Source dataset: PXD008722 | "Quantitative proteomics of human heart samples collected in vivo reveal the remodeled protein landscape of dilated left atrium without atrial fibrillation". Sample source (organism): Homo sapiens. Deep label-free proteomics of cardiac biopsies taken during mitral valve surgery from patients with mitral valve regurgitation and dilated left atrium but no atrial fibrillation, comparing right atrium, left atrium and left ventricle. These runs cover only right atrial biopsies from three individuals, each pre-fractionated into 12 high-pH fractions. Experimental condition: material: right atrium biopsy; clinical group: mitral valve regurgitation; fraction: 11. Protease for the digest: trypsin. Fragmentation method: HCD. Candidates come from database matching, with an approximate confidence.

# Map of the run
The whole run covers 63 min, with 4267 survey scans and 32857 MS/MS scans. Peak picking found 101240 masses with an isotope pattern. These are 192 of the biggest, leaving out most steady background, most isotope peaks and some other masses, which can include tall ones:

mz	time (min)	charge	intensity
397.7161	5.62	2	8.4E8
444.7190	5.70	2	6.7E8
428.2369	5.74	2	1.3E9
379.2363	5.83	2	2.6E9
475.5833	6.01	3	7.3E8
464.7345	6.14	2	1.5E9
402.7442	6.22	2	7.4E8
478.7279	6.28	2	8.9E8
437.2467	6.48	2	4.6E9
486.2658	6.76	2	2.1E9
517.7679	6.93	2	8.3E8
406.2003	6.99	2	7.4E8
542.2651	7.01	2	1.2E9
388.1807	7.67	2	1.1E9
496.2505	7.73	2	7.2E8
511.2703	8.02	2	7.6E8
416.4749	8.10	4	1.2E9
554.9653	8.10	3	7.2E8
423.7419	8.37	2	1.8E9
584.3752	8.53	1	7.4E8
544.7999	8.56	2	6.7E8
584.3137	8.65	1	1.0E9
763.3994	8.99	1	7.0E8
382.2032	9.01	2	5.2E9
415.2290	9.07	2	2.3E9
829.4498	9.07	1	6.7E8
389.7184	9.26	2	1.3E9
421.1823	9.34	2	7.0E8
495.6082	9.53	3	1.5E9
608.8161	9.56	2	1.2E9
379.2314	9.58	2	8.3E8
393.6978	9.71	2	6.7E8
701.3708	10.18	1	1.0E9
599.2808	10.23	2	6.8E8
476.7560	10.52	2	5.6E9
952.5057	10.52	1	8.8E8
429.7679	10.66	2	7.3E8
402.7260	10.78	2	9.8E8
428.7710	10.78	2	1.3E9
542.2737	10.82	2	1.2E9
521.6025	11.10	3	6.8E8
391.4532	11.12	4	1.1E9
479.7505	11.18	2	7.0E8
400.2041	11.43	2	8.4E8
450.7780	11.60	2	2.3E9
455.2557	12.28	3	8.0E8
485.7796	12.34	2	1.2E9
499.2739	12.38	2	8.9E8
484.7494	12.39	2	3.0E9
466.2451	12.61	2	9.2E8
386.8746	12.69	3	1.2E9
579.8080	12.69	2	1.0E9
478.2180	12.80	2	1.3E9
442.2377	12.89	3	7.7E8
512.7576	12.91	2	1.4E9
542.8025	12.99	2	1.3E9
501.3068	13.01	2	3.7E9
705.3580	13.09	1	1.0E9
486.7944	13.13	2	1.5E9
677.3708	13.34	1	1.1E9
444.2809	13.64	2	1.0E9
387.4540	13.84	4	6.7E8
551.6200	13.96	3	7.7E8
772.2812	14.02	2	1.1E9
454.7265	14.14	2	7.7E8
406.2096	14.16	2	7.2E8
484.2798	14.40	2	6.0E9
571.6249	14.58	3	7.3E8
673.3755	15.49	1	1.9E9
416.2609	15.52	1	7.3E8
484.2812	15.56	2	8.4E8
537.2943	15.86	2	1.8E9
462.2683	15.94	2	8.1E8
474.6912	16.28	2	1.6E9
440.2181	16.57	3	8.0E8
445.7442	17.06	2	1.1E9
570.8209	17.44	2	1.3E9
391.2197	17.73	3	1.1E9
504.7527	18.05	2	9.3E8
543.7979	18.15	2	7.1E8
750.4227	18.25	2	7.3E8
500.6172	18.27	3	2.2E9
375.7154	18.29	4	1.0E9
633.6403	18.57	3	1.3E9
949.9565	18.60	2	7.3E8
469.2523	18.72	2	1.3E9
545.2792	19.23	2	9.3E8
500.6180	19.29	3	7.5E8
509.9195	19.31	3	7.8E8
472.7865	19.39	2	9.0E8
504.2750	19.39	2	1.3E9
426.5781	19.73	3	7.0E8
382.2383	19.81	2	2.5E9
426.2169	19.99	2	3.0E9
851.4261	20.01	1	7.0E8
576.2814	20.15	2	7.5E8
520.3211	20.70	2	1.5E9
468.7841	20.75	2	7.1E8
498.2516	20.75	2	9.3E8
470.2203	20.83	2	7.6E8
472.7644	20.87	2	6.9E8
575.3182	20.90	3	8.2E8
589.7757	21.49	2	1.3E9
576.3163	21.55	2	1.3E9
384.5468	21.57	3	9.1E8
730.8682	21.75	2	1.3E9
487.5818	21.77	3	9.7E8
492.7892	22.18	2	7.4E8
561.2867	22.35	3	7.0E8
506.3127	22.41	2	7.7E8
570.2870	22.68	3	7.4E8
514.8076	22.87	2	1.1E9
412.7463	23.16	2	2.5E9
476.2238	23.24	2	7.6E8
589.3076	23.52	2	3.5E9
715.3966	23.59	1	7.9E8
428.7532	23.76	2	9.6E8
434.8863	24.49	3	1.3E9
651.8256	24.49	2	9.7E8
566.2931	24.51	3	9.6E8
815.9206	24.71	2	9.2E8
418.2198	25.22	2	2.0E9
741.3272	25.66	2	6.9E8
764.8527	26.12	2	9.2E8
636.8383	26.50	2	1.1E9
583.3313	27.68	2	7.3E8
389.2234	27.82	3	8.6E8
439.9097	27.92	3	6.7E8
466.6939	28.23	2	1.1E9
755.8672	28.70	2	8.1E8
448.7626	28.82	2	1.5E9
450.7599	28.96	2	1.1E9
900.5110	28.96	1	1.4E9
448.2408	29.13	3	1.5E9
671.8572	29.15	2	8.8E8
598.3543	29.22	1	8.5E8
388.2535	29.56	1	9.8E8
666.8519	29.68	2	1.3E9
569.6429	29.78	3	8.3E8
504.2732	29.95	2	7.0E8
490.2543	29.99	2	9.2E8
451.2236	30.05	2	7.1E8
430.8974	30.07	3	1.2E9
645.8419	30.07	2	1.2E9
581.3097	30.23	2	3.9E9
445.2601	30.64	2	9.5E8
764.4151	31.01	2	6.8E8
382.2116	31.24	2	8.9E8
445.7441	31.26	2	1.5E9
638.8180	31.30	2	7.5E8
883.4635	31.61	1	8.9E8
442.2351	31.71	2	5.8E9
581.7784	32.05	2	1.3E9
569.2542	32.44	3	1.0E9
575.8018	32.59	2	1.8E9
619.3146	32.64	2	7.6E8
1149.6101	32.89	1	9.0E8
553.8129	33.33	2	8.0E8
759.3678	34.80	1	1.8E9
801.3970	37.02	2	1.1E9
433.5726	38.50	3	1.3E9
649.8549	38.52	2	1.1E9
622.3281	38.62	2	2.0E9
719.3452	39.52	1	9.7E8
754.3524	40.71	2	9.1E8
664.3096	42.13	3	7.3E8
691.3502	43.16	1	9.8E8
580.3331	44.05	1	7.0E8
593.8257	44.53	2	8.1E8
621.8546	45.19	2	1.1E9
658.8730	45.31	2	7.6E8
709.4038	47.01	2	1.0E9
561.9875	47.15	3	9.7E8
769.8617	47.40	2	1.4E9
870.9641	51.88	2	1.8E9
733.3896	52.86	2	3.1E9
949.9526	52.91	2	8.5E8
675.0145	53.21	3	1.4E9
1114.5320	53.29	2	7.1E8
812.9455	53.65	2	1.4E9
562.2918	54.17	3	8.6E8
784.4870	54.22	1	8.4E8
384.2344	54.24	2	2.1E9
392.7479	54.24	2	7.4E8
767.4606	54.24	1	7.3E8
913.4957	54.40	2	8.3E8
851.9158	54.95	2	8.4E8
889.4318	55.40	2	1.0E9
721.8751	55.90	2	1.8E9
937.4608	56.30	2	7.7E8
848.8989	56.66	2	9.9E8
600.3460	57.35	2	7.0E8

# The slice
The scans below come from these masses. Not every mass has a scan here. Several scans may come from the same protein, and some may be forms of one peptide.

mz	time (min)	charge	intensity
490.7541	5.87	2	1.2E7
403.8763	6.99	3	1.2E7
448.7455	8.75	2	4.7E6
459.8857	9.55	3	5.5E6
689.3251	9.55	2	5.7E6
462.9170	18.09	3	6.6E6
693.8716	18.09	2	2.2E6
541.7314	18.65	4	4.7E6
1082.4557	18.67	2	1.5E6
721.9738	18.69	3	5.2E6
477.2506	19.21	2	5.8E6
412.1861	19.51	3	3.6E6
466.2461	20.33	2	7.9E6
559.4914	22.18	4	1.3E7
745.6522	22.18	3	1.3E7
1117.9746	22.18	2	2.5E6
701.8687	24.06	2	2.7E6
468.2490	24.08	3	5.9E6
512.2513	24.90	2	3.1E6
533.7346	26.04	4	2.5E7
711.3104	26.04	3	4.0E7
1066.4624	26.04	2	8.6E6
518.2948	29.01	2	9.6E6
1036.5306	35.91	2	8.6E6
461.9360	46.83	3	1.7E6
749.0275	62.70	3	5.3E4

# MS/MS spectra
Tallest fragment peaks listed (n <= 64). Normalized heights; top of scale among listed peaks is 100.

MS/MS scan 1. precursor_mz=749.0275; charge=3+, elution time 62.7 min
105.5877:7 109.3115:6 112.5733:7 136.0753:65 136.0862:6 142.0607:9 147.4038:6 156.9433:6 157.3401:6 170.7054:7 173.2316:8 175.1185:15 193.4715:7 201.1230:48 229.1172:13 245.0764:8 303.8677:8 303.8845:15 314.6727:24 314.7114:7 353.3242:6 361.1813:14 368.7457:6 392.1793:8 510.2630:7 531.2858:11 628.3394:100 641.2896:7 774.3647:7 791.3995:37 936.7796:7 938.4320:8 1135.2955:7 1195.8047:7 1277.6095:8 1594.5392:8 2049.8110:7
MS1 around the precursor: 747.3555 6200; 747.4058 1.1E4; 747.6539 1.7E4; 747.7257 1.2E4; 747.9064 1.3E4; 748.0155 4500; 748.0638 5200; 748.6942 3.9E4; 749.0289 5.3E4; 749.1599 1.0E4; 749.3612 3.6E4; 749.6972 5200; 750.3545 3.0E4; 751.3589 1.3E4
Annotation: -
Interpretation: no peptide assigned

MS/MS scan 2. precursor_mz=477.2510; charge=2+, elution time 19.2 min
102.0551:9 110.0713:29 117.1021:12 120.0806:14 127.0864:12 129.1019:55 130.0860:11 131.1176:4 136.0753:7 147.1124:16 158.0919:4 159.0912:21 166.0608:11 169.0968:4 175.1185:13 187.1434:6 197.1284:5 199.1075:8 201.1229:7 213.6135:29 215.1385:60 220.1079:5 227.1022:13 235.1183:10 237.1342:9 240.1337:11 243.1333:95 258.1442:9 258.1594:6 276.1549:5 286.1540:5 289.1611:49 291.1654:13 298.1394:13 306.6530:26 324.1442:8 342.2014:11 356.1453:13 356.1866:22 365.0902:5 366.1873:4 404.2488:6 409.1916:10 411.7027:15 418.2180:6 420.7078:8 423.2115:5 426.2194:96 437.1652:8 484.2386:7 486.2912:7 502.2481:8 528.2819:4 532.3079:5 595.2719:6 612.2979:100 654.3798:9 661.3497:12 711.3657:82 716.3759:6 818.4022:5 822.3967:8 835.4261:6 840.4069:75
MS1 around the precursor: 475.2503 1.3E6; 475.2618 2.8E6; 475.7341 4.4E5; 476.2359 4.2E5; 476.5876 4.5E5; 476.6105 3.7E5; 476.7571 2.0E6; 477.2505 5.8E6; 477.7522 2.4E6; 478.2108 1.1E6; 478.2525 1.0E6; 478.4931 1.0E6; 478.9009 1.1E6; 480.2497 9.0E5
Annotation: {"y1 +R": 175.1185, "y3 +GG": 289.1611, "y4 +H": 426.2194, "y4²⁺": 213.6135, "y5 +W": 612.2979, "y5²⁺": 306.6530, "y6 +V": 711.3657, "y6²⁺": 356.1866, "y7 +E": 840.4069, "y7²⁺": 420.7078, "b2 +LE": 243.1333, "b3 +V": 342.2014, "b4 +W": 528.2819, "y1-NH3": 158.0919, "y4-NH3": 409.1916, "y5-NH3": 595.2719, "y5-NH3²⁺": 298.1394, "y7-H2O": 822.3967, "y7-H2O²⁺": 411.7027, "a2": 215.1385, "VW-CO internal": 258.1594, "VW internal": 286.1540, "WH internal": 324.1442, "VWH internal": 423.2115, "imm(E)": 102.0551, "imm(H)": 110.0713, "imm(W)": 159.0912}
Interpretation: LEVWHGGR
Conf.: 99%
Could also be: none
From: Soluble scavenger receptor cysteine-rich domain-containing protein SSC5D (SSC5D, A1L4H1)

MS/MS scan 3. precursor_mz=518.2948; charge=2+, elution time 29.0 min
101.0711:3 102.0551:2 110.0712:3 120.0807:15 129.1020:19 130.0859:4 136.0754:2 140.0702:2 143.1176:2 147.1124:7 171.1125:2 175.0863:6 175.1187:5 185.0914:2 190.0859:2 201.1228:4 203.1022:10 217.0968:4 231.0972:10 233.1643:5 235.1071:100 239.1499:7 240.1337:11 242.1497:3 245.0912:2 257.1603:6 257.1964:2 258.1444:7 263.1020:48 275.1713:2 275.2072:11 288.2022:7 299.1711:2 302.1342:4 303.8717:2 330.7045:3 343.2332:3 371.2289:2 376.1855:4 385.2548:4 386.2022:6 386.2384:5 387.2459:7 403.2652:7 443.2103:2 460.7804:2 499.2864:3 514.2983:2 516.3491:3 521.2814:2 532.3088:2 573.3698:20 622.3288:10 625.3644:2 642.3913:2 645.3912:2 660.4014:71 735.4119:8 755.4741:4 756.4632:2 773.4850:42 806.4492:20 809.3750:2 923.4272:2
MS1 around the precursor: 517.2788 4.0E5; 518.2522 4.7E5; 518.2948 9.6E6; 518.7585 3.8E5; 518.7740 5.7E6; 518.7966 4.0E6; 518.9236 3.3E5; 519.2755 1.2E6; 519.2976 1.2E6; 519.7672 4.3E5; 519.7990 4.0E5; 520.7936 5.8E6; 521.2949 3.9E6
Annotation: {"y1 +K": 147.1124, "y2 +K": 275.2072, "y3 +Q": 403.2652, "y4 +I": 516.3491, "y5 +G": 573.3698, "y6 +S": 660.4014, "y6²⁺": 330.7045, "y7 +L": 773.4850, "y7²⁺": 387.2459, "y8²⁺ +F": 460.7804, "b2 +DF": 263.1020, "b3 +L": 376.1855, "y1-H2O": 129.1020, "y1-NH3": 130.0859, "y2-H2O": 257.1964, "y3-H2O": 385.2548, "y3-NH3": 386.2384, "y6-H2O": 642.3913, "y7-H2O": 755.4741, "y7-NH3": 756.4632, "b2-H2O": 245.0912, "a2": 235.1071, "GI-CO internal": 143.1176, "GI internal": 171.1125, "LS internal": 201.1228, "LSG-H2O internal": 240.1337, "IQ internal": 242.1497, "QK internal": 257.1603, "LSG internal": 258.1444, "GIQ internal": 299.1711, "LSGI internal": 371.2289, "SGIQ internal": 386.2022, "imm(Q)": 101.0711, "imm(F)": 120.0807}
Interpretation: DFLSGIQKK
Conf.: 99%
Could also be: none
From: Phosphatidylinositol 3,4,5-trisphosphate 5-phosphatase 2 (INPPL1, O15357)
Likely interfering peptide: TEALTQAFR (2+), giving y1 175.1187, b2 231.0972, b3 302.1342, y4 521.2814, y5 622.3288, y6 735.4119, y7 806.4492

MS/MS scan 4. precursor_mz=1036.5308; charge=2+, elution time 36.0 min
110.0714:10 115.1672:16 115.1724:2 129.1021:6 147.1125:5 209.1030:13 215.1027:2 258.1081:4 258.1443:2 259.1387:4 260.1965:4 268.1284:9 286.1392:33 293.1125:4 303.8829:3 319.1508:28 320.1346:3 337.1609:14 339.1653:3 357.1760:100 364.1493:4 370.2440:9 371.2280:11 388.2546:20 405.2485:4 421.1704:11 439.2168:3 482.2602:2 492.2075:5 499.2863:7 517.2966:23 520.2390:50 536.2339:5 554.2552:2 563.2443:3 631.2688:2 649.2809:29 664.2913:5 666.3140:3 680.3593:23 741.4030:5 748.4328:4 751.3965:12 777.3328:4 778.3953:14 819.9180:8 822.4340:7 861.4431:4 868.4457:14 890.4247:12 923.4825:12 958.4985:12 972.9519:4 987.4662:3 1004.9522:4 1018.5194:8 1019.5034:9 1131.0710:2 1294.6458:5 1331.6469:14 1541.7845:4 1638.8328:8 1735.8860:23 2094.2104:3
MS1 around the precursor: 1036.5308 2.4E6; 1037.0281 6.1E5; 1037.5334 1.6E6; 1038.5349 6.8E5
Annotation: {"y1 +K": 147.1125, "y3 +YE": 439.2168, "y6 +PEL": 778.3953, "y11": 1331.6469, "y13 +PI": 1541.7845, "y14 +P": 1638.8328, "y14²⁺": 819.9180, "y15 +P": 1735.8860, "y15²⁺": 868.4457, "b2 +HA": 209.1030, "b3 +Q": 337.1609, "b7": 741.4030, "b12": 1294.6458, "y1-H2O": 129.1021, "y2-H2O": 258.1443, "b3-H2O": 319.1508, "b3-NH3": 320.1346, "PPPI internal": 405.2485, "PVQND internal": 554.2552, "imm(H)": 110.0714}
Interpretation: HAQPPPIPVQNDPELYEK
Conf.: 90%
Could also be: none
From: SR-related and CTD-associated factor 8 (SCAF8, Q9UPN6)

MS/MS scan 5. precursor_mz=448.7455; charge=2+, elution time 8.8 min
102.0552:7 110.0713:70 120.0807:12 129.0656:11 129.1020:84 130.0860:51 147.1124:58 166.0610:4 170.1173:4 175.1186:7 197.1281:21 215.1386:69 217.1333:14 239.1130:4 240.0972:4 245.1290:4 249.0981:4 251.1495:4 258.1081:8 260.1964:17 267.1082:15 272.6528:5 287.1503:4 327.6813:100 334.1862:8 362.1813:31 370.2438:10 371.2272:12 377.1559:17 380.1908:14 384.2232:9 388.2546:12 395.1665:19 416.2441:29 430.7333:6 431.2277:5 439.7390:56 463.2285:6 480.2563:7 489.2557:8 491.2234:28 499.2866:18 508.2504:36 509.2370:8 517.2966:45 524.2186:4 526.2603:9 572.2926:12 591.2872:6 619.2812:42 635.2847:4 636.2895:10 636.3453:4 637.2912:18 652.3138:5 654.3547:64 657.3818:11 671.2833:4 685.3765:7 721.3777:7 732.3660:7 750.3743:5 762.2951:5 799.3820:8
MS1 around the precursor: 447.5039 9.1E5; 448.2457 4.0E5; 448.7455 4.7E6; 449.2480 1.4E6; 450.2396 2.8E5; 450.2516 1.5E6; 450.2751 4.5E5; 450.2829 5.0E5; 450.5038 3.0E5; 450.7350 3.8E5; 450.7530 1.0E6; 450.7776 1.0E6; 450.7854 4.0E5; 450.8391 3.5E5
Annotation: {"y1 +K": 147.1124, "y2 +L": 260.1964, "y3 +Q": 388.2546, "y4 +E": 517.2966, "y5 +H": 654.3547, "y5²⁺": 327.6813, "y6²⁺ +I": 384.2232, "b3 +EIH": 380.1908, "b4 +E": 509.2370, "b5 +Q": 637.2912, "b6 +L": 750.3743, "y1-H2O": 129.1020, "y1-NH3": 130.0860, "y3-H2O": 370.2438, "y3-NH3": 371.2272, "y4-H2O": 499.2866, "y5-H2O": 636.3453, "b3-H2O": 362.1813, "b4-H2O": 491.2234, "b5-H2O": 619.2812, "b6-H2O": 732.3660, "a1": 102.0552, "a2": 215.1386, "precursor-H2O²⁺": 439.7390, "HE-CO internal": 239.1130, "EQ-H2O internal": 240.0972, "HE-H2O internal": 249.0981, "IH internal": 251.1495, "EQ internal": 258.1081, "HE internal": 267.1082, "HEQ-H2O internal": 377.1559, "HEQ internal": 395.1665, "IHEQ internal": 508.2504, "imm(H)": 110.0713}
Interpretation: EIHEQLK
Conf.: 99%
Could also be: none
From: 2'-5'-oligoadenylate synthase 2 (OAS2, P29728)

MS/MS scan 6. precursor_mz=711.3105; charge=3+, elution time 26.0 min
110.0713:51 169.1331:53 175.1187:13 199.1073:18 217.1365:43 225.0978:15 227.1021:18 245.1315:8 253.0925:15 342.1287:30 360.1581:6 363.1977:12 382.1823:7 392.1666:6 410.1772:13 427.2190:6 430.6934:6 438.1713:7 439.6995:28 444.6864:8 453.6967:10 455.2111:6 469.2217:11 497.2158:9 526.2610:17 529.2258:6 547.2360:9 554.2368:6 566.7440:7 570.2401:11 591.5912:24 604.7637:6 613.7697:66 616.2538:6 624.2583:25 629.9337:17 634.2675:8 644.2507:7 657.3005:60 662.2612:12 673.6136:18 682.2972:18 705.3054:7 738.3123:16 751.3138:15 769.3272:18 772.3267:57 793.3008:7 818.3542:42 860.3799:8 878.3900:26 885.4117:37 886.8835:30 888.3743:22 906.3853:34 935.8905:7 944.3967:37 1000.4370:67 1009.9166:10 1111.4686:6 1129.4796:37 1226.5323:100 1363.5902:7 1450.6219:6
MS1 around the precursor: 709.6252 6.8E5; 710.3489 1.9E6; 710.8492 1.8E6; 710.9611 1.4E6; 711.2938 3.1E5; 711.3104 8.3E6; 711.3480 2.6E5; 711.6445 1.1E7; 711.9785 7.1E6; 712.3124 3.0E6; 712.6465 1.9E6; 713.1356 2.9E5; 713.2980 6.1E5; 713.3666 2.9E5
Annotation: {"y1 +R": 175.1187, "y3 +ST": 363.1977, "y4 +Y": 526.2610, "y5 +M": 657.3005, "y6 +D": 772.3267, "y7 +I": 885.4117, "y8 +D": 1000.4370, "y9 +E": 1129.4796, "y10 +P": 1226.5323, "y10²⁺": 613.7697, "y11 +H": 1363.5902, "y12 +S": 1450.6219, "y14²⁺ +GQ": 818.3542, "y15²⁺ +H": 886.8835, "y15³⁺": 591.5912, "y16²⁺ +D": 944.3967, "y16³⁺": 629.9337, "y17²⁺ +M": 1009.9166, "y17³⁺": 673.6136, "b2 +LM": 245.1315, "b3 +D": 360.1581, "b4 +H": 497.2158, "b5 +G": 554.2368, "b6 +Q": 682.2972, "b7 +S": 769.3272, "b8 +H": 906.3853, "b8²⁺": 453.6967, "b10²⁺ +PE": 566.7440, "b11²⁺ +D": 624.2583, "b13²⁺ +ID": 738.3123, "y9-H2O": 1111.4686, "y10-H2O²⁺": 604.7637, "y16-NH3²⁺": 935.8905, "b7-H2O": 751.3138, "b8-H2O": 888.3743, "b8-H2O²⁺": 444.6864, "a2": 217.1365, "a4": 469.2217, "a8": 878.3900, "precursor-H2O³⁺": 705.3054, "PE-CO internal": 199.1073, "SH internal": 225.0978, "PE internal": 227.1021, "DH internal": 253.0925, "PED internal": 342.1287, "HGQS internal": 410.1772, "DHGQ internal": 438.1713, "PEDI internal": 455.2111, "PEDID internal": 570.2401, "imm(H)": 110.0713}
Interpretation: LMDHGQSHPEDIDMYSTR
Conf.: 99%
Could also be: none
From: MICOS complex subunit MIC27 (APOOL, Q6UXV4)

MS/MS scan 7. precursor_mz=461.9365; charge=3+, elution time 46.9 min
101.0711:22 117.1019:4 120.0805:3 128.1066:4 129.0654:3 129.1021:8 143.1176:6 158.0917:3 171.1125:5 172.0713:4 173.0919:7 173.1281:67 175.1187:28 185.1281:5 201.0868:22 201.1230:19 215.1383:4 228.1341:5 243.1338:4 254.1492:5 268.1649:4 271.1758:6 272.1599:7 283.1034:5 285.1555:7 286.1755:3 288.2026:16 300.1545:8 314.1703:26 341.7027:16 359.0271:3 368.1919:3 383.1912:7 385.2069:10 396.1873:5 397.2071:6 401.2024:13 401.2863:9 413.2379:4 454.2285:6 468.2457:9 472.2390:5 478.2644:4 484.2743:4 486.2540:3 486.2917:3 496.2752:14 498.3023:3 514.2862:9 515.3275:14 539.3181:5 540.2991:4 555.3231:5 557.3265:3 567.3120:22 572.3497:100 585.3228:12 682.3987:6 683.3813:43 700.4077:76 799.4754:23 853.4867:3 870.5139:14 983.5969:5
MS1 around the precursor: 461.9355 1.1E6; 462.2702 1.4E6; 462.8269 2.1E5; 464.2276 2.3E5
Annotation: {"y1 +R": 175.1187, "y2 +L": 288.2026, "y3 +L": 401.2863, "y4 +N": 515.3275, "y5 +G": 572.3497, "y6 +Q": 700.4077, "y7 +V": 799.4754, "y8 +A": 870.5139, "y9 +L": 983.5969, "b2 +TV": 201.1230, "b3 +A": 272.1599, "b4 +E": 401.2024, "b5 +L": 514.2862, "b6 +A": 585.3228, "y1-NH3": 158.0917, "y2-NH3": 271.1758, "y4-NH3": 498.3023, "y5-NH3": 555.3231, "y6-NH3": 683.3813, "y8-NH3": 853.4867, "b3-H2O": 254.1492, "b4-H2O": 383.1912, "b5-H2O": 496.2752, "b6-H2O": 567.3120, "a2": 173.1281, "a5": 486.2917, "a6": 557.3265, "VA-CO internal": 143.1176, "VA internal": 171.1125, "GN internal": 172.0713, "AE-CO internal": 173.0919, "LA internal": 185.1281, "AE internal": 201.0868, "EL-CO internal": 215.1383, "VQ internal": 228.1341, "EL internal": 243.1338, "VQG internal": 285.1555, "VAE internal": 300.1545, "AEL internal": 314.1703, "AELA internal": 385.2069, "VAEL internal": 413.2379, "imm(Q)": 101.0711}
Interpretation: TVAELAVQGNLLR
Conf.: 99%
Could also be: none
From: Obscurin (OBSCN, Q5VST9)

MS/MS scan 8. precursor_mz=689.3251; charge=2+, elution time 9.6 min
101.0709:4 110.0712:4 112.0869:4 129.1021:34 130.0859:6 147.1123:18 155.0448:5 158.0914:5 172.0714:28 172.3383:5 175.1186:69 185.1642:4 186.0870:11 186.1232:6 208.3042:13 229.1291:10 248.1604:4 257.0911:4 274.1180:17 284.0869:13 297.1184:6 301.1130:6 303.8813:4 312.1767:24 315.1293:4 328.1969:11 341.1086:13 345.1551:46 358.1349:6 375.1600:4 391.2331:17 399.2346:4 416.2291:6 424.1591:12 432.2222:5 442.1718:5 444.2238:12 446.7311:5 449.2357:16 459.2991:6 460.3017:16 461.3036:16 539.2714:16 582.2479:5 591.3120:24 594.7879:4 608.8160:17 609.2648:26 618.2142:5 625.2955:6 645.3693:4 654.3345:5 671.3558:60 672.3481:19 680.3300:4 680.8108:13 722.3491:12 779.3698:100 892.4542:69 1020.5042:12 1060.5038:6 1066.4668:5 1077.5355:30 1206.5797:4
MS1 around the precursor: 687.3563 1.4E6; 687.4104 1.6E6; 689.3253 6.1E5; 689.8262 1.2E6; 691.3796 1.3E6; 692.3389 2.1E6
Annotation: {"y1 +R": 175.1186, "y2 +H": 312.1767, "y3 +H": 449.2357, "y4 +C[Carbamidomethyl]": 609.2648, "y5 +L": 722.3491, "y6 +G": 779.3698, "y7 +L": 892.4542, "y7²⁺": 446.7311, "y8 +Q": 1020.5042, "y9 +G": 1077.5355, "y9²⁺": 539.2714, "y10 +E": 1206.5797, "b2 +GN": 172.0714, "b3 +E": 301.1130, "b4 +G": 358.1349, "b10": 1066.4668, "y1-NH3": 158.0914, "y9-NH3": 1060.5038, "y10-H2O²⁺": 594.7879, "b2-NH3": 155.0448, "b3-NH3": 284.0869, "b4-NH3": 341.1086, "b6-NH3": 582.2479, "precursor-NH3²⁺": 680.8108, "GQ internal": 186.0870, "EGQ-H2O internal": 297.1184, "EGQ internal": 315.1293, "LGLC[Carbamidomethyl] internal": 444.2238, "imm(Q)": 101.0709, "imm(H)": 110.0712, "imm(R-NH3)": 112.0869}
Interpretation: GNEGQLGLC[Carbamidomethyl]HHR
Conf.: 99%
Could also be: none
From: Soluble scavenger receptor cysteine-rich domain-containing protein SSC5D (SSC5D, A1L4H1)

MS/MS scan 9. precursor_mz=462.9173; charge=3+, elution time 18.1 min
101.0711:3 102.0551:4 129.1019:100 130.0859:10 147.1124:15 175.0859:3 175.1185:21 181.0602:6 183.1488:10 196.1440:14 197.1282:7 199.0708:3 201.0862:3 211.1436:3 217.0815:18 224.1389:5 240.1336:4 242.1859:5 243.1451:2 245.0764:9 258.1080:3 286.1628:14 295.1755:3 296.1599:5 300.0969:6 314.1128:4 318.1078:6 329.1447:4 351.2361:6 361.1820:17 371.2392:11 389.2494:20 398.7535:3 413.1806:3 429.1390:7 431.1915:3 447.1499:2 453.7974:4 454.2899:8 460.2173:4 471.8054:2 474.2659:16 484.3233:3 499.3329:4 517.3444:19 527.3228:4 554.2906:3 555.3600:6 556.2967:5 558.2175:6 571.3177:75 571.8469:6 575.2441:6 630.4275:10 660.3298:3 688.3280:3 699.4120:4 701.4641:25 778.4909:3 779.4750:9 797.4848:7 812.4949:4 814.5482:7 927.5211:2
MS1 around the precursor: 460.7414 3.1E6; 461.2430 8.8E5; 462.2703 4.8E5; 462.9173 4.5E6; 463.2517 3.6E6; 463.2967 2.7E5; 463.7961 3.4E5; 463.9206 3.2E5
Annotation: {"y1 +R": 175.1185, "y3 +AD": 361.1820, "y4 +I": 474.2659, "y5 +P": 571.3177, "y5²⁺": 286.1628, "y6 +K": 699.4120, "y7 +L": 812.4949, "y8 +D": 927.5211, "b3 +KEW[Oxidation]": 460.2173, "b4 +D": 575.2441, "b5 +L": 688.3280, "y5-NH3": 554.2906, "y9-H2O²⁺": 556.2967, "b2-H2O": 240.1336, "b4-NH3": 558.2175, "a5": 660.3298, "EW[Oxidation]D-H2O internal": 429.1390, "W[Oxidation]DL internal": 431.1915, "EW[Oxidation]D internal": 447.1499, "imm(E)": 102.0551}
Interpretation: KEW[Oxidation]DLKPIADR
Conf.: 75%
Could also be: other, 25%
From: Delta-1-pyrroline-5-carboxylate dehydrogenase, mitochondrial (ALDH4A1, P30038), if the peptide is right

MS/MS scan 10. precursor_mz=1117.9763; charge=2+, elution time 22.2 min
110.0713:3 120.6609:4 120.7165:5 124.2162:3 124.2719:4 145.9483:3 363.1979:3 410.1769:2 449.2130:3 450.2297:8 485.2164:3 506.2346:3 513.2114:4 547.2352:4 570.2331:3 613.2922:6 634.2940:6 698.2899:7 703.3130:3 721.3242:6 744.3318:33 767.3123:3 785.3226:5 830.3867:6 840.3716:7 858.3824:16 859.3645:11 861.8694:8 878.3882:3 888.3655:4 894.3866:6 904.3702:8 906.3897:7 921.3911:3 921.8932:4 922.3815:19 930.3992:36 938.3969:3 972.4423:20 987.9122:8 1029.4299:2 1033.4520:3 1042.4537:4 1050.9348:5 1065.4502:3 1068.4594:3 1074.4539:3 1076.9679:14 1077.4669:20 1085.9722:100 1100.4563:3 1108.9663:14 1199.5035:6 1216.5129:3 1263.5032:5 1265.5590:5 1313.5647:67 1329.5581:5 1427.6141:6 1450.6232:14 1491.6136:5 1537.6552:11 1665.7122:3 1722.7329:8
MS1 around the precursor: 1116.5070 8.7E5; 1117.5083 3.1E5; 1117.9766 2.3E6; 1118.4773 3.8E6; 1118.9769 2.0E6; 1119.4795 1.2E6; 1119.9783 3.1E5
Annotation: {"y3 +TRS": 363.1979, "y4 +S": 450.2297, "y5 +Y": 613.2922, "y6 +M": 744.3318, "y7 +D": 859.3645, "y8 +I": 972.4423, "y10 +ED": 1216.5129, "y11 +P": 1313.5647, "y12 +H": 1450.6232, "y13 +S": 1537.6552, "y14 +Q": 1665.7122, "y15 +G": 1722.7329, "y15²⁺": 861.8694, "y16²⁺ +H": 930.3992, "y17²⁺ +D": 987.9122, "b4": 513.2114, "b5 +G": 570.2331, "b6 +Q": 698.2899, "b7 +S": 785.3226, "b8 +H": 922.3815, "b11 +PED": 1263.5032, "b13 +ID": 1491.6136, "b18²⁺": 1065.4502, "y16-H2O²⁺": 921.3911, "y16-NH3²⁺": 921.8932, "b4-CH4SO": 449.2130, "b5-CH4SO": 506.2346, "b6-CH4SO": 634.2940, "b7-CH4SO": 721.3242, "b7-H2O": 767.3123, "b8-CH4SO": 858.3824, "b8-H2O": 904.3702, "b11-CH4SO": 1199.5035, "b13-CH4SO": 1427.6141, "a4": 485.2164, "a8": 894.3866, "precursor-CH4SO²⁺": 1085.9722, "precursor-H2O²⁺": 1108.9663, "HGQS internal": 410.1769, "imm(H)": 110.0713}
Interpretation: LM[Oxidation]DHGQSHPEDIDMYSTRS
Conf.: 99%
Could also be: none
From: MICOS complex subunit MIC27 (APOOL, Q6UXV4)

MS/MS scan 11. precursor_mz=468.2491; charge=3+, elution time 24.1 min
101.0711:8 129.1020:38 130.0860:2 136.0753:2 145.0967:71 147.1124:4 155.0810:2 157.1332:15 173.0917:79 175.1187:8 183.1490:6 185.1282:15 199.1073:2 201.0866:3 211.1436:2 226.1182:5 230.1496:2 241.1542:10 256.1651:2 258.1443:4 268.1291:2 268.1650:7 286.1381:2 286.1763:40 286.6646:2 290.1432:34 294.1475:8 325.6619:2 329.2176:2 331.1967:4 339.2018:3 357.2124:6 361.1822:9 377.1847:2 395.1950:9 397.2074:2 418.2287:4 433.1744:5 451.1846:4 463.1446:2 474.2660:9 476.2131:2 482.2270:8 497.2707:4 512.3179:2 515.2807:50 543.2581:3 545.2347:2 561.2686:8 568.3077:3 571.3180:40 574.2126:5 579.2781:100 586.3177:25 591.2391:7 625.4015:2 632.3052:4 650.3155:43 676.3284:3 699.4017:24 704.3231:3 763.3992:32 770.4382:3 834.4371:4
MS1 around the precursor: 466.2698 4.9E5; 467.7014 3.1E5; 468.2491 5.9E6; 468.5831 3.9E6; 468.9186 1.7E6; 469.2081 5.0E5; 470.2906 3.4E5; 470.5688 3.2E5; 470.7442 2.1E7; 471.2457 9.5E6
Annotation: {"y1 +R": 175.1187, "y2 +D": 290.1432, "y3 +A": 361.1822, "y4 +I": 474.2660, "y5 +P": 571.3180, "b2 +KE": 258.1443, "b3 +W[Dioxidation]": 476.2131, "b4 +D": 591.2391, "b5 +L": 704.3231, "b4-NH3": 574.2126, "a2": 230.1496, "a5": 676.3284}
Interpretation: KEW[Dioxidation]DLKPIADR
Conf.: 90%
Could also be: none
From: Delta-1-pyrroline-5-carboxylate dehydrogenase, mitochondrial (ALDH4A1, P30038)

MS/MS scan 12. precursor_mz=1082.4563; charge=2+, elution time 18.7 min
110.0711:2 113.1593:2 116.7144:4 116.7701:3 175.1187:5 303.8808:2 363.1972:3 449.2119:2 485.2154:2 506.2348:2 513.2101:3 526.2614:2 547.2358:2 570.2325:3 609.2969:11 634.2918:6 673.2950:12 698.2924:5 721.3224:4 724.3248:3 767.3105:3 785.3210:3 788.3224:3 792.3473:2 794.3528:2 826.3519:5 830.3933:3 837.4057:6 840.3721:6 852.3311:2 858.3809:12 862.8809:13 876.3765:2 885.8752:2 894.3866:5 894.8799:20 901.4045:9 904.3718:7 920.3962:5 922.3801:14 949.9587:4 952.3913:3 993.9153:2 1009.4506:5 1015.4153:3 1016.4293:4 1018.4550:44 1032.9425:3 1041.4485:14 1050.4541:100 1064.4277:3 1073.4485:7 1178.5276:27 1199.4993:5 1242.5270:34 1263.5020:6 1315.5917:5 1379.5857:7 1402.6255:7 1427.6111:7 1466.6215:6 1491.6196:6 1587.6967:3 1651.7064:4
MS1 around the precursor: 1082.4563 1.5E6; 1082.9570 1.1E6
Against scan 6, this peptide measures about 31.99 Da heavier. The peaks in common include scan 6's y1, y3 and y4.
Annotation: {"y1 +R": 175.1187, "y3 +ST": 363.1972, "y4 +Y": 526.2614, "y5 +M[Oxidation]": 673.2950, "y6 +D": 788.3224, "y7 +I": 901.4045, "y8 +D": 1016.4293, "y10 +PE": 1242.5270, "y11 +H": 1379.5857, "y12 +S": 1466.6215, "y14 +GQ": 1651.7064, "y14²⁺": 826.3519, "y15²⁺ +H": 894.8799, "y16²⁺ +D": 952.3913, "b4": 513.2101, "b5 +G": 570.2325, "b6 +Q": 698.2924, "b7 +S": 785.3210, "b8 +H": 922.3801, "b11 +PED": 1263.5020, "b13 +ID": 1491.6196, "y5-CH4SO": 609.2969, "y6-CH4SO": 724.3248, "y7-CH4SO": 837.4057, "y10-CH4SO": 1178.5276, "y11-CH4SO": 1315.5917, "y12-CH4SO": 1402.6255, "y14-CH4SO": 1587.6967, "y14-CH4SO²⁺": 794.3528, "y15-CH4SO²⁺": 862.8809, "y15-H2O²⁺": 885.8752, "y16-CH4SO²⁺": 920.3962, "b4-CH4SO": 449.2119, "b5-CH4SO": 506.2348, "b6-CH4SO": 634.2918, "b7-CH4SO": 721.3224, "b7-H2O": 767.3105, "b8-CH4SO": 858.3809, "b8-H2O": 904.3718, "b11-CH4SO": 1199.4993, "b13-CH4SO": 1427.6111, "a4": 485.2154, "a8": 894.3866, "precursor-CH4SO²⁺": 1050.4541, "precursor-H2O²⁺": 1073.4485, "imm(H)": 110.0711}
Interpretation: LM[Oxidation]DHGQSHPEDIDM[Oxidation]YSTR
Conf.: 99%
Could also be: none
From: MICOS complex subunit MIC27 (APOOL, Q6UXV4)

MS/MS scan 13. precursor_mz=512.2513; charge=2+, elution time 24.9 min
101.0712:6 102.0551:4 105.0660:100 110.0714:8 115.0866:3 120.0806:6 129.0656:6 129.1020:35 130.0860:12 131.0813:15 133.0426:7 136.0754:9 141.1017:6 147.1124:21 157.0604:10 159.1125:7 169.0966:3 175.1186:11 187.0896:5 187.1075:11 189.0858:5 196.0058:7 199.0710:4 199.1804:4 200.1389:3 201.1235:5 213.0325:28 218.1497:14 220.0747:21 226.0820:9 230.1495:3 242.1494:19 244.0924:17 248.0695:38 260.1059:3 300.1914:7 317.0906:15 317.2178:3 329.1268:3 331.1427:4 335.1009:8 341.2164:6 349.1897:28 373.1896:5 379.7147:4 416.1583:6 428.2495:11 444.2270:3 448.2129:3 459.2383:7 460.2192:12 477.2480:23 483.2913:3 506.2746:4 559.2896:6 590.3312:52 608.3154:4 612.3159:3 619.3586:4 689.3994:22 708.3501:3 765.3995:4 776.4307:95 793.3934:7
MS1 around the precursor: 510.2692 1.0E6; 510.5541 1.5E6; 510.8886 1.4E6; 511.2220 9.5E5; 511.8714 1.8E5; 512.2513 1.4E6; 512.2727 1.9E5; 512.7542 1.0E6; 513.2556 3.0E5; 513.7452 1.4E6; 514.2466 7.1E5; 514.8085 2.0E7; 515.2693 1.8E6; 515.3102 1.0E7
Annotation: {"y1 +K": 147.1124, "y2 +A": 218.1497, "y3 +M": 349.1897, "y4 +Q": 477.2480, "y5 +L": 590.3312, "y6 +V": 689.3994, "y7 +S": 776.4307, "b2 +SC[Carbamidomethyl]": 248.0695, "b3 +S": 335.1009, "y1-H2O": 129.1020, "y1-NH3": 130.0860, "y2-H2O": 200.1389, "y2-NH3": 201.1235, "y4-H2O": 459.2383, "y4-NH3": 460.2192, "y7-H2O²⁺": 379.7147, "b3-H2O": 317.0906, "b4-H2O": 416.1583, "a2": 220.0747, "SV-CO internal": 159.1125, "SV-H2O internal": 169.0966, "SV internal": 187.1075, "LQ internal": 242.1494, "QM internal": 260.1059, "SVL internal": 300.1914, "QMA internal": 331.1427, "VLQ internal": 341.2164, "LQM internal": 373.1896, "SVLQ internal": 428.2495, "LQMA internal": 444.2270, "imm(Q)": 101.0712, "imm(C(cam))": 133.0426}
Interpretation: SC[Carbamidomethyl]SVLQMAK
Conf.: 99%
Could also be: none
From: Phosphatidylinositol 3,4,5-trisphosphate 5-phosphatase 2 (INPPL1, O15357)

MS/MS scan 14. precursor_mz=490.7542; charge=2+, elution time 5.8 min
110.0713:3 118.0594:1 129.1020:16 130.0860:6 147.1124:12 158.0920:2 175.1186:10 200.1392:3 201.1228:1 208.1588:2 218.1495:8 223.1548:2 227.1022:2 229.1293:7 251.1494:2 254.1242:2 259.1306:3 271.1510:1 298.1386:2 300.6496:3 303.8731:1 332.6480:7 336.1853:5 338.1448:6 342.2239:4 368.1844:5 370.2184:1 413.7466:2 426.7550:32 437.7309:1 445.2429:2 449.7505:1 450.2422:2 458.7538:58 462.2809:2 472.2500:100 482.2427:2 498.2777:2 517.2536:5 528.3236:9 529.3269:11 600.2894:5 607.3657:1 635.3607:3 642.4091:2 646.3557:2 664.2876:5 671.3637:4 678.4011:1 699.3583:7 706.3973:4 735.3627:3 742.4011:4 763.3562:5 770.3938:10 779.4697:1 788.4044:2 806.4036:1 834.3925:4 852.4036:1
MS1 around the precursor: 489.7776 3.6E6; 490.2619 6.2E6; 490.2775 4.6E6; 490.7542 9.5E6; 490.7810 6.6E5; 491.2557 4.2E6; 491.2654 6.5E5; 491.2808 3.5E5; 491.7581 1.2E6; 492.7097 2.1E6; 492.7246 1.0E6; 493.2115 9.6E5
Annotation: {"y1 +K": 147.1124, "y2 +A": 218.1495, "b2 +NR": 271.1510, "b3 +V": 370.2184, "b4 +M[Oxidation]": 517.2536, "b4²⁺": 259.1306, "b5 +M[Oxidation]": 664.2876, "b5²⁺": 332.6480, "b6 +V": 763.3562, "b7 +A": 834.3925, "y1-H2O": 129.1020, "y1-NH3": 130.0860, "y2-H2O": 200.1392, "y2-NH3": 201.1228, "y6-CH4SO": 646.3557, "b2-NH3": 254.1242, "b5-CH4SO": 600.2894, "b6-CH4SO": 699.3583, "b7-CH4SO": 770.3938, "a3": 342.2239, "a6": 735.3627, "a7": 806.4036, "precursor-CH4SO²⁺": 458.7538, "precursor-NH3²⁺": 482.2427}
Interpretation: NRVM[Oxidation]M[Oxidation]VAK
Conf.: 99%
Could also be: none
From: Protein disulfide-isomerase A3 (PDIA3, P30101)

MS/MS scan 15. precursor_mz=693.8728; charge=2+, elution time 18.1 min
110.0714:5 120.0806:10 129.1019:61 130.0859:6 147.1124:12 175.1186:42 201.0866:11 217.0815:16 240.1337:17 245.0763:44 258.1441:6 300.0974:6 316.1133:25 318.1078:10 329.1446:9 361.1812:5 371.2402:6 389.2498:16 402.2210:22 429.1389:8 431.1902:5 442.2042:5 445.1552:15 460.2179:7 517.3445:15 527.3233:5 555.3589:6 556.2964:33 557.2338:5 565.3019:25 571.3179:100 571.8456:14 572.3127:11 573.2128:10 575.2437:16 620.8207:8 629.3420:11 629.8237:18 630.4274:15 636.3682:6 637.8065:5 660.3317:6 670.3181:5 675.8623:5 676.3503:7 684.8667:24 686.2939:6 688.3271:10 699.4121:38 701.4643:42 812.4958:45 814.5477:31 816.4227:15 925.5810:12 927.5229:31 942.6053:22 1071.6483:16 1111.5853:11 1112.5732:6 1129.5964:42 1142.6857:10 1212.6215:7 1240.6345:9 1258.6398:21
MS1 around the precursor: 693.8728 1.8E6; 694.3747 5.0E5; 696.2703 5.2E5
Relative to scan 11, this peptide measures about 15.99 Da lighter. The peaks in common include that scan's b2, y1, y3 and y5. Shifted by that mass: scan 11's b3 to 460.2179, b4 to 575.2437, b5 to 688.3271.
Annotation: {"y1 +R": 175.1186, "y3 +AD": 361.1812, "y5 +PI": 571.3179, "y6 +K": 699.4121, "y7 +L": 812.4958, "y8 +D": 927.5229, "y9 +W[Oxidation]": 1129.5964, "y9²⁺": 565.3019, "y10 +E": 1258.6398, "y10²⁺": 629.8237, "b2 +KE": 258.1441, "b3 +W[Oxidation]": 460.2179, "b4 +D": 575.2437, "b5 +L": 688.3271, "b6 +K": 816.4227, "b10": 1212.6215, "y9-H2O": 1111.5853, "y9-NH3": 1112.5732, "y9-H2O²⁺": 556.2964, "y10-H2O": 1240.6345, "y10-H2O²⁺": 620.8207, "b2-H2O": 240.1337, "b3-H2O": 442.2042, "b4-H2O": 557.2338, "b5-H2O": 670.3181, "a5": 660.3317, "precursor-H2O²⁺": 684.8667, "W[Oxidation]D internal": 318.1078, "W[Oxidation]DL internal": 431.1902}
Interpretation: KEW[Oxidation]DLKPIADR
Conf.: 90%
Could also be: none
From: Delta-1-pyrroline-5-carboxylate dehydrogenase, mitochondrial (ALDH4A1, P30038)

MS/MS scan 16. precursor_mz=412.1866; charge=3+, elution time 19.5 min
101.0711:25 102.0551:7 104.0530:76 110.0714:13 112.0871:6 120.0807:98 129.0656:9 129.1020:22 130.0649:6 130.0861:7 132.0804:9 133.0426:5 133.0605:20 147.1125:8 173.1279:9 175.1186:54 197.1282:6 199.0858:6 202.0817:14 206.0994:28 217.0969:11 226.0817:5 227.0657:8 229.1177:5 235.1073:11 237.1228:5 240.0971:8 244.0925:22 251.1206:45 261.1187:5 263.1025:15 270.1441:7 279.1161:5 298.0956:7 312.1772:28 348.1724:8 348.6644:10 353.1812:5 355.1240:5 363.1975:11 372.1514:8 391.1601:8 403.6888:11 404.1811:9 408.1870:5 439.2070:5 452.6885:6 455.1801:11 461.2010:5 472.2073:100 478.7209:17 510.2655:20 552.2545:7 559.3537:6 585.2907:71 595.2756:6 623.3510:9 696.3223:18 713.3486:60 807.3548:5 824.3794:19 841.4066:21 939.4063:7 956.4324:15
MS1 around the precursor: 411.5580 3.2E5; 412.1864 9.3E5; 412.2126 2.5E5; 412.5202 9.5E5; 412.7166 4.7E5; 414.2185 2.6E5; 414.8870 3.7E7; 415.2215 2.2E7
Annotation: {"y1 +R": 175.1186, "y2 +H": 312.1772, "y3 +C[Carbamidomethyl]": 472.2073, "y4 +I": 585.2907, "y5 +Q": 713.3486, "y6 +Q": 841.4066, "y7 +D": 956.4324, "y7²⁺": 478.7209, "y8²⁺ +F": 552.2545, "b2 +MF": 279.1161, "y3-NH3": 455.1801, "y5-NH3": 696.3223, "y5-NH3²⁺": 348.6644, "y6-NH3": 824.3794, "y7-NH3": 939.4063, "a2": 251.1206, "FD-CO internal": 235.1073, "DQ internal": 244.0925, "FD internal": 263.1025, "C[Carbamidomethyl]H internal": 298.0956, "DQQ internal": 372.1514, "FDQ internal": 391.1601, "imm(Q)": 101.0711, "imm(M)": 104.0530, "imm(H)": 110.0714, "imm(R-NH3)": 112.0871, "imm(F)": 120.0807, "imm(C(cam))": 133.0426}
Interpretation: MFDQQIC[Carbamidomethyl]HR
Conf.: 99%
Could also be: none
From: A-kinase anchor protein 13 (AKAP13, Q12802)

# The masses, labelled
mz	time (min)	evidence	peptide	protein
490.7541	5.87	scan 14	NRVM[Oxidation]M[Oxidation]VAK	PDIA3
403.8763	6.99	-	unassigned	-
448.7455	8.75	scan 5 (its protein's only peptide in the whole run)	EIHEQLK	OAS2 (rests on one peptide)
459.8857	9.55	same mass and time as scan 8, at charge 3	GNEGQLGLC[Carbamidomethyl]HHR	SSC5D
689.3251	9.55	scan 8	GNEGQLGLC[Carbamidomethyl]HHR	SSC5D
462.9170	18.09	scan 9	KEW[Oxidation]DLKPIADR (uncertain)	ALDH4A1, if the peptide is right
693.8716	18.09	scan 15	KEW[Oxidation]DLKPIADR	ALDH4A1
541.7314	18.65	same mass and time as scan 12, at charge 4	LM[Oxidation]DHGQSHPEDIDM[Oxidation]YSTR	APOOL
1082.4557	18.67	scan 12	LM[Oxidation]DHGQSHPEDIDM[Oxidation]YSTR	APOOL
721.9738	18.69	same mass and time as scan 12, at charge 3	LM[Oxidation]DHGQSHPEDIDM[Oxidation]YSTR	APOOL
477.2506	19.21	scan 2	LEVWHGGR	SSC5D
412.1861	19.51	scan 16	MFDQQIC[Carbamidomethyl]HR	AKAP13
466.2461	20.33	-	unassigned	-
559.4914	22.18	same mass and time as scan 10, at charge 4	LM[Oxidation]DHGQSHPEDIDMYSTRS	APOOL
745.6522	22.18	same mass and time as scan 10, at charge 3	LM[Oxidation]DHGQSHPEDIDMYSTRS	APOOL
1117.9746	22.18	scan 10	LM[Oxidation]DHGQSHPEDIDMYSTRS	APOOL
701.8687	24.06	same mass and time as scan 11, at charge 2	KEW[Dioxidation]DLKPIADR	ALDH4A1
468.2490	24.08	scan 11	KEW[Dioxidation]DLKPIADR	ALDH4A1
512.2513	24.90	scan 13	SC[Carbamidomethyl]SVLQMAK	INPPL1
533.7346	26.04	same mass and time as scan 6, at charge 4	LMDHGQSHPEDIDMYSTR	APOOL
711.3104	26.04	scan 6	LMDHGQSHPEDIDMYSTR	APOOL
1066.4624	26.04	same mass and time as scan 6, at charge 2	LMDHGQSHPEDIDMYSTR	APOOL
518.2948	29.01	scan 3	DFLSGIQKK	INPPL1
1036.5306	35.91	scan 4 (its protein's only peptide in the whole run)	HAQPPPIPVQNDPELYEK	SCAF8 (rests on one peptide)
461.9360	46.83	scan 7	TVAELAVQGNLLR	OBSCN
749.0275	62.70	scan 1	unassigned	-

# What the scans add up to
- Scans 2 and 8: 2 peptides of Soluble scavenger receptor cysteine-rich domain-containing protein SSC5D (SSC5D, A1L4H1). These scans cover residues 33-40 and 91-102 of its 1573 residues.
- Scans 3 and 13: 2 peptides of Phosphatidylinositol 3,4,5-trisphosphate 5-phosphatase 2 (INPPL1, O15357). These scans cover residues 273-281 and 1120-1128 of its 1258 residues.
- Scans 6, 10 and 12: 2 peptides of MICOS complex subunit MIC27 (APOOL, Q6UXV4). These scans cover residues 250-268 of its 268 residues.